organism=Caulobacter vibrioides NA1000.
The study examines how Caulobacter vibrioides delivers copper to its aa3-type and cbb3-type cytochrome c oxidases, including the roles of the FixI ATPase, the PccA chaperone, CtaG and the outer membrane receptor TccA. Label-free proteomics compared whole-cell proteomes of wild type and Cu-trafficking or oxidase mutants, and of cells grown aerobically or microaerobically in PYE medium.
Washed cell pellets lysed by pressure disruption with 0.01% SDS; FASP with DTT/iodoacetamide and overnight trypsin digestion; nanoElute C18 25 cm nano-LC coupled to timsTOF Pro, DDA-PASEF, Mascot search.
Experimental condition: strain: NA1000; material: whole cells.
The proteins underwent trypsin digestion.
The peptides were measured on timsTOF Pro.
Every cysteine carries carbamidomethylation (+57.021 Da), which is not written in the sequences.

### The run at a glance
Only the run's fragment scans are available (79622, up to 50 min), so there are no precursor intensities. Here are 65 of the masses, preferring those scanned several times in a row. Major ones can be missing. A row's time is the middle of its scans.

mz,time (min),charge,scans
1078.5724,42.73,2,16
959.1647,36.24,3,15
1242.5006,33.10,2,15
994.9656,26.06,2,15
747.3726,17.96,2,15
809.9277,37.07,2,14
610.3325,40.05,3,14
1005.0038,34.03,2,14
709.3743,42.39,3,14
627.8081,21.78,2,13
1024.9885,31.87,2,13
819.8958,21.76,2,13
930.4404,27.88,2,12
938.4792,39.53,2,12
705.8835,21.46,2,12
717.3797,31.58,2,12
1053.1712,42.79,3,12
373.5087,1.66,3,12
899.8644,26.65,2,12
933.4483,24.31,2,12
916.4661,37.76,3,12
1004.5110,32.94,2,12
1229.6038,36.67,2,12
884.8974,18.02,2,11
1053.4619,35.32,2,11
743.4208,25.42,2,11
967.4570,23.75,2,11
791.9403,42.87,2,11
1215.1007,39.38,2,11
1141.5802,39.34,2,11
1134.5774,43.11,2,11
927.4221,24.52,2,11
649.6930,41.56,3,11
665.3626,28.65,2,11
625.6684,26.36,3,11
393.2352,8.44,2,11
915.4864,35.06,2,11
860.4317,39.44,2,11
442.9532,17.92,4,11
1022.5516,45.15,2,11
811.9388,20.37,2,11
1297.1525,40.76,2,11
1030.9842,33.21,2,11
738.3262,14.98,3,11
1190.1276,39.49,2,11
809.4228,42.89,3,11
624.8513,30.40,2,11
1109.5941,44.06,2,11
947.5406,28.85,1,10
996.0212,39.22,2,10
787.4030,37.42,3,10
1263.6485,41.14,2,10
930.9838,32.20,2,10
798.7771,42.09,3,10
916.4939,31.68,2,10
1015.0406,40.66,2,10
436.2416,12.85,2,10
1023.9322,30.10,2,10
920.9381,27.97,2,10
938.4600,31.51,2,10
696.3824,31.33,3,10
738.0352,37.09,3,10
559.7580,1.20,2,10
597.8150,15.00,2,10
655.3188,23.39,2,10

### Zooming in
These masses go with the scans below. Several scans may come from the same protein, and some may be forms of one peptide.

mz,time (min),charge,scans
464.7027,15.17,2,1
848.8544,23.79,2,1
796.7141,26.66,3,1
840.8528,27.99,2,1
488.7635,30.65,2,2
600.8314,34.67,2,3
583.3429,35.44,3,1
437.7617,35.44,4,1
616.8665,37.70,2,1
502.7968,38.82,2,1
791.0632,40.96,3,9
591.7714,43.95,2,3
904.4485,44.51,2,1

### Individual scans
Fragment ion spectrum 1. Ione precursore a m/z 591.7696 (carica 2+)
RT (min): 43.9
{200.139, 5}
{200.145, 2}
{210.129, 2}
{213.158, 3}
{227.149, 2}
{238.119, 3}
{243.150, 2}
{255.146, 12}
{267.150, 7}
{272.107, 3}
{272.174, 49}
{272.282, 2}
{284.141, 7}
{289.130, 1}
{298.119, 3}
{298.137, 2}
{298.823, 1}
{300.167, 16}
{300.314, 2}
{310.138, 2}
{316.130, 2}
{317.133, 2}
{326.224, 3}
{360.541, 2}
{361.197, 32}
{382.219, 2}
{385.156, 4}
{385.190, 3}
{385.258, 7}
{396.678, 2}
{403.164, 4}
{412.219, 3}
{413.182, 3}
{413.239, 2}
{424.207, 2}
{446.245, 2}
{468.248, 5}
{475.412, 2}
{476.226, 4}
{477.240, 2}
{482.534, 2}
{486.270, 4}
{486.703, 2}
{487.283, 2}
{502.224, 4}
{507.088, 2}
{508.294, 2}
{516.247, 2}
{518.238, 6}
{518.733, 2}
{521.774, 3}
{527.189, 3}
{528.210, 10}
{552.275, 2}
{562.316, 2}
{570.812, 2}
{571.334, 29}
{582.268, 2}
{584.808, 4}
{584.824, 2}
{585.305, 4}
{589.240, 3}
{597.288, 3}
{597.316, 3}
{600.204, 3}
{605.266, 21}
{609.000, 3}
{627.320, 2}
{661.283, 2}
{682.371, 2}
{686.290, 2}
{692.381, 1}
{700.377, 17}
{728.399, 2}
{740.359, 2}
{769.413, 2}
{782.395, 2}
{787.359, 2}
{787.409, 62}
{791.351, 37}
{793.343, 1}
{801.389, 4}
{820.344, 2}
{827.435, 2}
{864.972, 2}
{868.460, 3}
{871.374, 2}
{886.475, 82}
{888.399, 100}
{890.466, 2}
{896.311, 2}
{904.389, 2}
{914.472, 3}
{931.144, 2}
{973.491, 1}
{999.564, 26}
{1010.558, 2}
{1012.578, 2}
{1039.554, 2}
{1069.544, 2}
Sequences that fit:
1. FFPWEDWR, firm
Protein: NrtR DNA-binding winged helix domain-containing protein (CCNA_01517, A0A0H3C851)
Assigned peaks:
- 267.150: a2
- 361.197: y2
- 413.182: internal PWE
- 476.226: y3
- 518.238: y7 2+
- 528.210: internal PWED
- 605.266: y4
- 791.351: y5
- 871.374: y6-NH3
- 888.399: y6

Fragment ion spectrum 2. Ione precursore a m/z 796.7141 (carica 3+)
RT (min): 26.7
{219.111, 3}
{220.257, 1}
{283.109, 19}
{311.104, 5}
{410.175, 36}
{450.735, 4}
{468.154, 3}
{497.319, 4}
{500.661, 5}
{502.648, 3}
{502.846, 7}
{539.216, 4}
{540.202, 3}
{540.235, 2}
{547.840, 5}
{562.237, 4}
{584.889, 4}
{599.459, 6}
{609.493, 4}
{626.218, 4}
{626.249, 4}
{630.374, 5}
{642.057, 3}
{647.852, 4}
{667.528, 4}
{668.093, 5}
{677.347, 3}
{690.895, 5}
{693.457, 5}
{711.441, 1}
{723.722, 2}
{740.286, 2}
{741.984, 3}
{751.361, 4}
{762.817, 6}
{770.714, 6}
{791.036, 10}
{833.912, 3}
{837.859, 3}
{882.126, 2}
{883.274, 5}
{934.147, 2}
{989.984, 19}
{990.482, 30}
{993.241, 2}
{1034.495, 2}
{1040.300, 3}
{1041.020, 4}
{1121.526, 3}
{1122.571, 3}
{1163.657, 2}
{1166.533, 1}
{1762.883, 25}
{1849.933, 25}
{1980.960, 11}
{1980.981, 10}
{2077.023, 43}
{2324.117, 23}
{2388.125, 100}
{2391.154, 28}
Sequences that fit:
1. M[Oxidation]YVESPNEEAPRPVQNQLDR, tentative
Protein: Regulator of CtrA degradation RcdA (rcdA, A0A0H3CD07), if the peptide is right
Assigned peaks:
- 283.109: a2
- 311.104: b2
- 410.175: b3
- 539.216: b4
- 626.249: b5
- 791.036: parent-NH3 3+
- 989.984: y17 2+
- 990.482: y17 2+ M+1
- 1762.883: y15
- 1849.933: y16
- 2388.125: parent

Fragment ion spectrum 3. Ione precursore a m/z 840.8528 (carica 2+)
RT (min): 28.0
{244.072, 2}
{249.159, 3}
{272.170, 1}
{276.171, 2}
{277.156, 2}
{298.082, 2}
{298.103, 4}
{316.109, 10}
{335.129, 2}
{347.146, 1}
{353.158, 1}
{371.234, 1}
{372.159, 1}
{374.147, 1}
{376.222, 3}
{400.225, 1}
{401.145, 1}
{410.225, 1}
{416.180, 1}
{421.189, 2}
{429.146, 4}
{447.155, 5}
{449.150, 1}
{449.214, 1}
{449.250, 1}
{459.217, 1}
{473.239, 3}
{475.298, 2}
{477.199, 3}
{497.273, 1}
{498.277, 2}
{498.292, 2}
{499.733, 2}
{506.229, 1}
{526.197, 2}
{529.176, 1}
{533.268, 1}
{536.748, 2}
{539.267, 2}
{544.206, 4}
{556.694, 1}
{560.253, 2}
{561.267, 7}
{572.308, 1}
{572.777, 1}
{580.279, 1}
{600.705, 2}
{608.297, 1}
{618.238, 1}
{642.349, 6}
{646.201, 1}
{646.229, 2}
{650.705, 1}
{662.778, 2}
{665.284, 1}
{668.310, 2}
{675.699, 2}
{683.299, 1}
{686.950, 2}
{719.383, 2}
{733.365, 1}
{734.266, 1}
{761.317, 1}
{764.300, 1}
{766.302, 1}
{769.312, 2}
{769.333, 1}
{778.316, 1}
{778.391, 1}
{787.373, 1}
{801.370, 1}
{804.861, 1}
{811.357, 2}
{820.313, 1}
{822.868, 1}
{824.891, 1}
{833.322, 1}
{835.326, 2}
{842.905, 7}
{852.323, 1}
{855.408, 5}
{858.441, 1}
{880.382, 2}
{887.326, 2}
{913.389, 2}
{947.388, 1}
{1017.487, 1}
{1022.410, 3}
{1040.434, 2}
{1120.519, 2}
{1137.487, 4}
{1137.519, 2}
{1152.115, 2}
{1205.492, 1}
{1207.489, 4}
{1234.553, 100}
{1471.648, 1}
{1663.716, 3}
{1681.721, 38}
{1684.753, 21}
Sequences that fit:
1. EGEMPPEAACAEAYR, good
Protein: Regulator of CtrA degradation RcdA (rcdA, A0A0H3CD07)
Assigned peaks:
- 298.103: b3-H2O
- 316.109: b3
- 374.147: internal AACA
- 429.146: b4-H2O
- 447.155: b4
- 526.197: b5-H2O
- 544.206: b5
- 560.253: y10-H2O 2+
- 683.299: y12 2+
- 769.333: y6
- 1040.434: y9
- 1137.487: y10
- 1234.553: y11

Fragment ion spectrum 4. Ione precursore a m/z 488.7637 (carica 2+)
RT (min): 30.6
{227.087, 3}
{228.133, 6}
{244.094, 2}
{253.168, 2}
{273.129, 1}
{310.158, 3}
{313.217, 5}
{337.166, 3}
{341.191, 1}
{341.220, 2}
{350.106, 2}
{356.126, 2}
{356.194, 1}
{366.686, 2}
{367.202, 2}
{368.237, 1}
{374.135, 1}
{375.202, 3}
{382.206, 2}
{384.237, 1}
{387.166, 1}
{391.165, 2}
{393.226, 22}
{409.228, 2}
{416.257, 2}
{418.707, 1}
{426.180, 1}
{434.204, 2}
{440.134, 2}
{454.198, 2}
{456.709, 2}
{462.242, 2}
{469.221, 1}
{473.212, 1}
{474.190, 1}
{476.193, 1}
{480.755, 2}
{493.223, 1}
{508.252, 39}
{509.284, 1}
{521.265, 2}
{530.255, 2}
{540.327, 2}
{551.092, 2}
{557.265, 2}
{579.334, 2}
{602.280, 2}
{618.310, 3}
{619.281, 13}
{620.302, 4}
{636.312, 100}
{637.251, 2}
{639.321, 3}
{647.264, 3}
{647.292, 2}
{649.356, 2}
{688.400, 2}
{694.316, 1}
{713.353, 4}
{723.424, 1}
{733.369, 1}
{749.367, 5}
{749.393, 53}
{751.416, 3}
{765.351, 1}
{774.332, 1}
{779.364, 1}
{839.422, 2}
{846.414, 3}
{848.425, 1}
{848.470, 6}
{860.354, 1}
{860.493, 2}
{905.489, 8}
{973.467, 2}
Sequences that fit:
1. AGVIQDFAR, firm
Protein: Regulator of CtrA degradation RcdA (rcdA, A0A0H3CD07)
Assigned peaks:
- 228.133: b3
- 244.094: internal QD
- 341.220: b4
- 366.686: y6-NH3 2+
- 375.202: y6 2+
- 391.165: internal QDF
- 393.226: y3
- 508.252: y4
- 618.310: y5-H2O
- 619.281: y5-NH3
- 636.312: y5
- 713.353: b7-H2O
- 749.393: y6
- 848.470: y7
- 905.489: y8

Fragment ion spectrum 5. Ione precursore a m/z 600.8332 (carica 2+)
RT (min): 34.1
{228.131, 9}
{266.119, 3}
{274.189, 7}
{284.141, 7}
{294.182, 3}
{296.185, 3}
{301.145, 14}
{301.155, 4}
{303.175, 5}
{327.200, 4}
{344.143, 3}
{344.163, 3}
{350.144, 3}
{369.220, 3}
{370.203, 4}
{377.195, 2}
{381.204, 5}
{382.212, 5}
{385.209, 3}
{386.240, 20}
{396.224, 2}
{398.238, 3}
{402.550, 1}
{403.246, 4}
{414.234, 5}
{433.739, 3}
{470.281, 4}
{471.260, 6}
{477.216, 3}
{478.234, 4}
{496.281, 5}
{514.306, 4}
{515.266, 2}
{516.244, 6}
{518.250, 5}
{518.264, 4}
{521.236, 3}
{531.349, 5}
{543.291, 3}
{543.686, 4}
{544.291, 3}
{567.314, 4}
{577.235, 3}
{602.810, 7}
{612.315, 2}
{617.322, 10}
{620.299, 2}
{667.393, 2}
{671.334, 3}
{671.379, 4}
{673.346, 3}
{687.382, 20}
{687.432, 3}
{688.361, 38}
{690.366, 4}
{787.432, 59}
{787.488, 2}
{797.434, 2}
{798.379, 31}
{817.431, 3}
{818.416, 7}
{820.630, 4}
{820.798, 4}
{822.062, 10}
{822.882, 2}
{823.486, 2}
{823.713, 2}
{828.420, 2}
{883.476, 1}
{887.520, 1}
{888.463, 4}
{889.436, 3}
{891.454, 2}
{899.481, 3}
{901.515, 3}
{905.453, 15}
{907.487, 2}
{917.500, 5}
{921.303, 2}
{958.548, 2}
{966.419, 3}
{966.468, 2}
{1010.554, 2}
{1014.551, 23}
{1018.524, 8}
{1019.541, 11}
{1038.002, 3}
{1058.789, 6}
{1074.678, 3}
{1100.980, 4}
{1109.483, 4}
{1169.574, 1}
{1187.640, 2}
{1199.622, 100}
Sequences that fit:
1. SVNIVAVEDVR, firm
Protein: CRP-family transcription regulator (CCNA_01478, A0A0H3C6P7)
Assigned peaks:
- 274.189: y2
- 301.155: b3
- 327.200: internal VNI
- 344.143: internal VED
- 385.209: y7-H2O 2+
- 386.240: a4
- 396.224: b4-H2O
- 398.238: internal NIVA
- 414.234: b4
- 496.281: b5-NH3
- 518.250: y4
- 567.314: b6-NH3
- 617.322: y5
- 671.334: y6-NH3
- 688.361: y6
- 787.432: y7
- 883.476: y8-NH3
- 1014.551: y9

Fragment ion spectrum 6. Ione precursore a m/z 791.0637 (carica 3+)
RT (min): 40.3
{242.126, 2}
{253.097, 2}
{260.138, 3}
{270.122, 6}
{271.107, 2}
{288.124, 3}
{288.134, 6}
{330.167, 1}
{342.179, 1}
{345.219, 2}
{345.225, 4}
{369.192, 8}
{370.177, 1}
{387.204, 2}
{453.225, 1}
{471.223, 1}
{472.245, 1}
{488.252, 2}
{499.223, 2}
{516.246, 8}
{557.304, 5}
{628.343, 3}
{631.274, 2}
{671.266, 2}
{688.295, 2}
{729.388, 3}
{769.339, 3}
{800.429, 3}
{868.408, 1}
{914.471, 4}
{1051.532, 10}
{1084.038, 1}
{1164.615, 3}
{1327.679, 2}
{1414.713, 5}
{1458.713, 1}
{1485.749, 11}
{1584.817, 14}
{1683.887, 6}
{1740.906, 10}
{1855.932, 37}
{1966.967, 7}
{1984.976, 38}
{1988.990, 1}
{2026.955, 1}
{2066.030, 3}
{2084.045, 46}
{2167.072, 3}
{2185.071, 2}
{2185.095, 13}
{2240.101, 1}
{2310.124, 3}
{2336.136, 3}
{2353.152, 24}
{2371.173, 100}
Sequences that fit: no peptide assigned
Some peaks fit a peptide that may have been co-isolated: WTVENGVVASYIHNATAPDLGR, charge 3, m/z 790.73; its peaks: b2 288.134, y3 345.225, b3 387.204, b4 516.246, y5 557.304, y6 628.343, y7 729.388, y8 800.429, y9 914.471, y10 1051.532, y11 1164.615, y12 1327.679, y13 1414.713, y14 1485.749, y15 1584.817, y16 1683.887, y17 1740.906

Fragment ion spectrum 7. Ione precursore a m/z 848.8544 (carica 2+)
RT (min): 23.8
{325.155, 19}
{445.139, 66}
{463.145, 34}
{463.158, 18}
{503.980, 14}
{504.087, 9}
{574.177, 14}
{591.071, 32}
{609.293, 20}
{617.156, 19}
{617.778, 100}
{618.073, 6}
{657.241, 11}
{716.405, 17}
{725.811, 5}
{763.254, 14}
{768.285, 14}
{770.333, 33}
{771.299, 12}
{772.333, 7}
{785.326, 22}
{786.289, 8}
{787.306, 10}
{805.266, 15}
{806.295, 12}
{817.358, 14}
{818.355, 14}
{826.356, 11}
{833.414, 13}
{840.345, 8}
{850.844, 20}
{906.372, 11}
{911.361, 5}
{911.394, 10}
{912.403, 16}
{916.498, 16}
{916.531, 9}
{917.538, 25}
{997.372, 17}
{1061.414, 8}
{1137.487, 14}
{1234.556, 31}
Sequences that fit:
1. EGEM[Oxidation]PPEAACAEAYR, good
Protein: Regulator of CtrA degradation RcdA (rcdA, A0A0H3CD07)
Assigned peaks:
- 445.139: b4-H2O
- 463.145: b4
- 609.293: y5
- 617.778: y11 2+
- 768.285: b7-H2O
- 786.289: b7
- 911.394: y8
- 1137.487: y10

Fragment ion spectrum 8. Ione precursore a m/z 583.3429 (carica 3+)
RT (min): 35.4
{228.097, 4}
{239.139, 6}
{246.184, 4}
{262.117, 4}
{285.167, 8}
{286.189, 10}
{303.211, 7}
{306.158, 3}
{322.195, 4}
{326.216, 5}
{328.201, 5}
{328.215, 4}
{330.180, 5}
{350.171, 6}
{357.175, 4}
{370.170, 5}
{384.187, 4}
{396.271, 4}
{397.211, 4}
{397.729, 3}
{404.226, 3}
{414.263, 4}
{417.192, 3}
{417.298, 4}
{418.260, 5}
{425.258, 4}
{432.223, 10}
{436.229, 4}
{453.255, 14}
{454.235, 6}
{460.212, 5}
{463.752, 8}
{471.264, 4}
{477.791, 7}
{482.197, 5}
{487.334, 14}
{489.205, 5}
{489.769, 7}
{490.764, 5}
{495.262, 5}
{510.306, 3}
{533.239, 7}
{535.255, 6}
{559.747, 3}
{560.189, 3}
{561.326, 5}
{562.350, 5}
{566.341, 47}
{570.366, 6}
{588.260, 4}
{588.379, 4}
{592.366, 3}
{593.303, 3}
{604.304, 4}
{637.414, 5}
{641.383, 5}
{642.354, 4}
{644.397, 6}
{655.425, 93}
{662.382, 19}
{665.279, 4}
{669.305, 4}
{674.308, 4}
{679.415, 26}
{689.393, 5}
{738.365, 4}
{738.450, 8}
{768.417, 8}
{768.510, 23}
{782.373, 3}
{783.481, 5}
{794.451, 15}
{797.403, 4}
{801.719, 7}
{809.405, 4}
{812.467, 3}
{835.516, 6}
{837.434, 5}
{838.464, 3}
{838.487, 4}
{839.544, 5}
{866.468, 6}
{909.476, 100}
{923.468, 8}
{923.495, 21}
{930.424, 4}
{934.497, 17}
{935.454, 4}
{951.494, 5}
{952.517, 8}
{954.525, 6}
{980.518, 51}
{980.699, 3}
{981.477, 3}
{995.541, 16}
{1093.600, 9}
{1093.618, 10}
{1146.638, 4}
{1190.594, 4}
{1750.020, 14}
Sequences that fit:
1. AGRPALLDDAIAPALKR, firm
Protein: NrtR DNA-binding winged helix domain-containing protein (CCNA_01517, A0A0H3C851)
Assigned peaks:
- 285.167: b3
- 286.189: y2-NH3
- 303.211: y2
- 328.215: y6 2+
- 397.729: b8 2+
- 425.258: a5
- 436.229: b5-NH3
- 453.255: b5
- 477.791: y9 2+
- 487.334: y4
- 490.764: b10 2+
- 566.341: b6
- 655.425: y6
- 679.415: b7
- 768.510: y7
- 794.451: b8
- 839.544: y8
- 909.476: b9
- 952.517: a10
- 980.518: b10
- 1093.600: b11
- 1146.638: b12-H2O
Apparently also in the isolation window: GLAGGFTSSIVR, charge 2, m/z 582.82; its peaks: b7 604.304, y6 662.382, y8 866.468, y9 923.495

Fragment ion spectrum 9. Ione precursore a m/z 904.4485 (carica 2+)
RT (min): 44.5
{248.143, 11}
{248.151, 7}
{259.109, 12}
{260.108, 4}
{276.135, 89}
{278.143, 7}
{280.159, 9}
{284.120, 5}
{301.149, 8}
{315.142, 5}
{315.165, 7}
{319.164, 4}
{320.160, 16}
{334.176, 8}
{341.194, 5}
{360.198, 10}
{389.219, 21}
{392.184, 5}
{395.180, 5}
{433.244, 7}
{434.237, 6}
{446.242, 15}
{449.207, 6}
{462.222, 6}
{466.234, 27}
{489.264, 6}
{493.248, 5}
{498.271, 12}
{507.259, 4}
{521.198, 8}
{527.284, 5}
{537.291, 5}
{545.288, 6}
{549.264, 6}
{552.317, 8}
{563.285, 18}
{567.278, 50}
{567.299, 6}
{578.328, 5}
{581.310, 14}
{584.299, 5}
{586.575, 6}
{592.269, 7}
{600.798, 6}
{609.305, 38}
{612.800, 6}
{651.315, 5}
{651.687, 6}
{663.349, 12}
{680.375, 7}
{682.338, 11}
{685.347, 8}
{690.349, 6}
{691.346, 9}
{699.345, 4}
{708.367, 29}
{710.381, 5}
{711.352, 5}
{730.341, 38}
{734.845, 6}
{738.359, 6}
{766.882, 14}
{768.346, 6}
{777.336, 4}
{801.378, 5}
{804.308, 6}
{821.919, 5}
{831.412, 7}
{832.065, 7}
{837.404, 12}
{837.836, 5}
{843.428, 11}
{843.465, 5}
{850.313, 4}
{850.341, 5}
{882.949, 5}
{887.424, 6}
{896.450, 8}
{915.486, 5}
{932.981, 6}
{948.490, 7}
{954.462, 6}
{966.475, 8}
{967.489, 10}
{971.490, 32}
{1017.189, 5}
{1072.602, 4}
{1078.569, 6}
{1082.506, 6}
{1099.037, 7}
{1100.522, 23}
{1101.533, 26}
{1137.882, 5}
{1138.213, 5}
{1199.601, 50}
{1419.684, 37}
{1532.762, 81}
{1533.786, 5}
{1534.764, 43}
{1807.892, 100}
Sequences that fit:
1. FQLGYVEQLYTFGDK, firm
Protein: NrtR DNA-binding winged helix domain-containing protein (CCNA_01517, A0A0H3C851)
Assigned peaks:
- 248.143: a2
- 259.109: b2-NH3
- 276.135: b2
- 301.149: y3-H2O
- 319.164: y3
- 320.160: internal GYV
- 334.176: internal LGY
- 389.219: b3
- 392.184: internal YVE
- 433.244: internal LGYV
- 446.242: b4
- 449.207: y4-NH3
- 466.234: y4
- 549.264: y5-H2O
- 567.278: y5
- 581.310: a5
- 592.269: b5-NH3
- 609.305: b5
- 680.375: a6
- 690.349: b6-H2O
- 691.346: b6-NH3
- 708.367: b6
- 730.341: y6
- 766.882: y13 2+
- 821.919: y14-H2O 2+
- 837.404: b7
- 843.428: y7
- 954.462: y8-NH3
- 971.490: y8
- 1078.569: b9
- 1082.506: y9-H2O
- 1100.522: y9
- 1101.533: y9 M+1
- 1199.601: y10
- 1419.684: y12
- 1532.762: y13
- 1807.892: parent

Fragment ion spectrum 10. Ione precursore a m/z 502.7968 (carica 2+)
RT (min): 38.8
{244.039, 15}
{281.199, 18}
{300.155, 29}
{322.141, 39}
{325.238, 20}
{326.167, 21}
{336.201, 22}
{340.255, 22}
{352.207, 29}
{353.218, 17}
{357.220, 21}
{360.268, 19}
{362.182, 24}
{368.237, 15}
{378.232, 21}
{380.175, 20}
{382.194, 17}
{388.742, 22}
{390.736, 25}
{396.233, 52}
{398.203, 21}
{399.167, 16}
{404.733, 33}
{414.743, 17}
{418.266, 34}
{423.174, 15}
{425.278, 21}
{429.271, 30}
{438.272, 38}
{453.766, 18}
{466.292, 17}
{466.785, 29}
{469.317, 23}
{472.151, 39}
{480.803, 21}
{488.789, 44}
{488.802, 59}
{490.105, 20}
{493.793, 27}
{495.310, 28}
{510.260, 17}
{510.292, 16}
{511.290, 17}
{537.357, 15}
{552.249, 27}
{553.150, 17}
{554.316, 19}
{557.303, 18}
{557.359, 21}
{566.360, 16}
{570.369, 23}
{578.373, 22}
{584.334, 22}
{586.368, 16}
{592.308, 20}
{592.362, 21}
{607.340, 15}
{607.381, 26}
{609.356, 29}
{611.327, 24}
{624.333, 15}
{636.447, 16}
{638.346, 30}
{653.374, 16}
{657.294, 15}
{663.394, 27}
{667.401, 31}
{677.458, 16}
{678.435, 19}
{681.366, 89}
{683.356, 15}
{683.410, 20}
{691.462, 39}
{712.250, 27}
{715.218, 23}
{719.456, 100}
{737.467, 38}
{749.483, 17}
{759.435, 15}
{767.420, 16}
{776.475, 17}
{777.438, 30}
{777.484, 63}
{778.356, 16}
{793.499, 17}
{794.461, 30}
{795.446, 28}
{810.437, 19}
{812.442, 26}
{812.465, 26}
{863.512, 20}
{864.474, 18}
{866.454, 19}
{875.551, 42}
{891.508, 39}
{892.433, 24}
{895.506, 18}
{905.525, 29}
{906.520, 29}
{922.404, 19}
Sequences that fit: no peptide assigned

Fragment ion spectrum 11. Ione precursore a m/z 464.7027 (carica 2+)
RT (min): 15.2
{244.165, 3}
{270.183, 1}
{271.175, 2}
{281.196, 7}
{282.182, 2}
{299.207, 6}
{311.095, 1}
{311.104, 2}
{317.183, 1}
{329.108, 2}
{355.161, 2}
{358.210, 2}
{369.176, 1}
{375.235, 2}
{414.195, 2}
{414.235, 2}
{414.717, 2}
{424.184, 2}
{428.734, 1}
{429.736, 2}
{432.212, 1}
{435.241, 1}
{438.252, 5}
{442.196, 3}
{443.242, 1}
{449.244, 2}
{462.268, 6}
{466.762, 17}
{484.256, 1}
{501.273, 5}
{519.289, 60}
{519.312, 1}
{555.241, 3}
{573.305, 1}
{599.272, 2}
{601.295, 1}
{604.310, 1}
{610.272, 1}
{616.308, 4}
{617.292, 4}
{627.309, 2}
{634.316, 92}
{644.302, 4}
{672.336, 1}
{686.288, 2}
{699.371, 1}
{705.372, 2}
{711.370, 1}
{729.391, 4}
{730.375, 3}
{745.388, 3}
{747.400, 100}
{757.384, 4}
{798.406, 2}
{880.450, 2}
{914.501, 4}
Sequences that fit: not identified

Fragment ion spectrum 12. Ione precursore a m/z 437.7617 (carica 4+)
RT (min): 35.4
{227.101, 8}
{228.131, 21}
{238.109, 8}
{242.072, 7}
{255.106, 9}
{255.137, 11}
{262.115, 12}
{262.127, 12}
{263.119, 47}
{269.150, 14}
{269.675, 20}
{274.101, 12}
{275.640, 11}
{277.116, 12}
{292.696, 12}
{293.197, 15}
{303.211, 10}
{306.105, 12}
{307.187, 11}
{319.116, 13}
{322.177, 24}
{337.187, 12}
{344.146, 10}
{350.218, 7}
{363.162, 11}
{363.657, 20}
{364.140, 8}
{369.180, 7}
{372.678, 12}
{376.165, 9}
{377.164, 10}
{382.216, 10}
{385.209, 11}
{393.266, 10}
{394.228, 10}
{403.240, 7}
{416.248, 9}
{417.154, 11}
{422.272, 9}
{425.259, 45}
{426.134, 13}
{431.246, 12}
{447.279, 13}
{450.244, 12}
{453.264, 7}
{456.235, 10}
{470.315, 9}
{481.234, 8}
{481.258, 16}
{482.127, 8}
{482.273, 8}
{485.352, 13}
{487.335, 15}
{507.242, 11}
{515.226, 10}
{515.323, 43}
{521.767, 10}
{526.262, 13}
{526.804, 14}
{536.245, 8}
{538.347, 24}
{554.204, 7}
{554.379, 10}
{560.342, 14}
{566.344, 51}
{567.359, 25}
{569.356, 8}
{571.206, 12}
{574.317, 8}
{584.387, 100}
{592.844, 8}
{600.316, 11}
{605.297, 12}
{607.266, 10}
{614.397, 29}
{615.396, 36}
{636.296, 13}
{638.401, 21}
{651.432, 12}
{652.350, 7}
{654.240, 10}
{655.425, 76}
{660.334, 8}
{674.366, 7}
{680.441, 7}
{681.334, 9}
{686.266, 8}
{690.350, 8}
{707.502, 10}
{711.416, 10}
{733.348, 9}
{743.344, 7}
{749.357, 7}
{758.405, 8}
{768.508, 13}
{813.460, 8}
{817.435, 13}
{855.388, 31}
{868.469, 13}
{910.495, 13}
Same neutral mass as scan 8, at another charge and at about the same time. Shared peaks include scan 8's b5, b6, y2, y4, y6 and y7.
Sequences that fit:
1. AGRPALLDDAIAPALKR, firm
Protein: NrtR DNA-binding winged helix domain-containing protein (CCNA_01517, A0A0H3C851)
Assigned peaks:
- 292.696: y5 2+
- 303.211: y2
- 344.146: internal LDD
- 382.216: b4
- 425.259: a5
- 453.264: b5
- 470.315: y4-NH3
- 487.335: y4
- 538.347: a6
- 566.344: b6
- 567.359: y5-NH3
- 574.317: b12-NH3 2+
- 584.387: y5
- 638.401: y6-NH3
- 655.425: y6
- 768.508: y7

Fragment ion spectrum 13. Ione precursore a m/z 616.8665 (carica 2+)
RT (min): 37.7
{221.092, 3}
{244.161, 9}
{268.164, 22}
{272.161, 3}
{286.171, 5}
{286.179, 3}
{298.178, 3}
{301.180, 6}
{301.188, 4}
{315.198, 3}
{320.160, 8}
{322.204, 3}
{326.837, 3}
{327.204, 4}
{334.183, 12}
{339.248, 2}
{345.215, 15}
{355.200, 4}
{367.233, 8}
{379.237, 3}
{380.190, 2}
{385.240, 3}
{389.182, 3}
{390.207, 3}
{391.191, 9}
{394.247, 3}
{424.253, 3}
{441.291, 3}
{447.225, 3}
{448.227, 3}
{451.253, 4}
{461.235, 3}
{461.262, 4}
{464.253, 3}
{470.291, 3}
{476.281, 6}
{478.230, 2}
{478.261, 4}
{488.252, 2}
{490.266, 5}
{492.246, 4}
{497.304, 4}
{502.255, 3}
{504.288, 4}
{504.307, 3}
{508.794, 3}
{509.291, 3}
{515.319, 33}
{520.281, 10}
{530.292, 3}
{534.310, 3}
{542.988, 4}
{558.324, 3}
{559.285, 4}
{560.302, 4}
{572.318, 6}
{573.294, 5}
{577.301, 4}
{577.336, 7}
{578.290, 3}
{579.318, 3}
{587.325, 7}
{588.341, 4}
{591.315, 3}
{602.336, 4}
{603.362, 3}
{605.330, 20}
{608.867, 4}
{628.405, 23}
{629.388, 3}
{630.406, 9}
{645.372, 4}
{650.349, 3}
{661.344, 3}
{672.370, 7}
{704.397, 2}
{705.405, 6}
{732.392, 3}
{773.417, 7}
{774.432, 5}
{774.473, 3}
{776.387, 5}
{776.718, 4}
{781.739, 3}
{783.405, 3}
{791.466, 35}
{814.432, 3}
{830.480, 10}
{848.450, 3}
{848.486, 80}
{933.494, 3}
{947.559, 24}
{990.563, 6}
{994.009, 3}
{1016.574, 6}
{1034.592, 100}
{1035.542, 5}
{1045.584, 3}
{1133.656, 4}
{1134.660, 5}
Sequences that fit:
1. VVSVGYLGLTPK, firm
Protein: NrtR DNA-binding winged helix domain-containing protein (CCNA_01517, A0A0H3C851)
Assigned peaks:
- 221.092: internal GY
- 244.161: y2
- 268.164: b3-H2O
- 272.161: internal GLT
- 286.179: b3
- 320.160: internal VGY
- 327.204: y3-H2O
- 345.215: y3
- 367.233: b4-H2O
- 385.240: b4
- 424.253: b5-H2O
- 497.304: y5-H2O
- 508.794: y10-H2O 2+
- 509.291: y10-NH3 2+
- 515.319: y5
- 558.324: y11-H2O 2+
- 577.336: a6
- 587.325: b6-H2O
- 605.330: b6
- 628.405: y6
- 774.432: y7-NH3
- 791.466: y7
- 830.480: y8-H2O
- 848.486: y8
- 947.559: y9
- 1016.574: y10-H2O
- 1034.592: y10
- 1133.656: y11
- 1134.660: y11 M+1

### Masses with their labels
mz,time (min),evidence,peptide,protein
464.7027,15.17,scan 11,unassigned,-
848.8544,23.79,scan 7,EGEM[Oxidation]PPEAACAEAYR,rcdA
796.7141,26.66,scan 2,M[Oxidation]YVESPNEEAPRPVQNQLDR (uncertain),"rcdA, if the peptide is right"
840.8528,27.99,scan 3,EGEMPPEAACAEAYR,rcdA
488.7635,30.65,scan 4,AGVIQDFAR,rcdA
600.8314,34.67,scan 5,SVNIVAVEDVR,CRP-family transcription regulator (A0A0H3C6P7)
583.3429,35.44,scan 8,AGRPALLDDAIAPALKR,NrtR DNA-binding winged helix domain-containing protein (A0A0H3C851)
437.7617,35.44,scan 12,AGRPALLDDAIAPALKR,NrtR DNA-binding winged helix domain-containing protein (A0A0H3C851)
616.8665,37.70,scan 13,VVSVGYLGLTPK,NrtR DNA-binding winged helix domain-containing protein (A0A0H3C851)
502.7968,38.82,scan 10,unassigned,-
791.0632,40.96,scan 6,unassigned,-
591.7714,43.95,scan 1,FFPWEDWR,NrtR DNA-binding winged helix domain-containing protein (A0A0H3C851)
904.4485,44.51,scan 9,FQLGYVEQLYTFGDK,NrtR DNA-binding winged helix domain-containing protein (A0A0H3C851)

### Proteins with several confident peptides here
- Scans 1, 8, 9, 12 and 13: 4 peptides of NrtR DNA-binding winged helix domain-containing protein (CCNA_01517, A0A0H3C851). These scans cover residues 85-99, 115-126 and 143-167 of its 342 residues.
- Scans 3, 4 and 7: 2 peptides of Regulator of CtrA degradation RcdA (rcdA, A0A0H3CD07). These scans cover residues 14-22 and 89-103 of its 169 residues. Scan 2 may belong here too.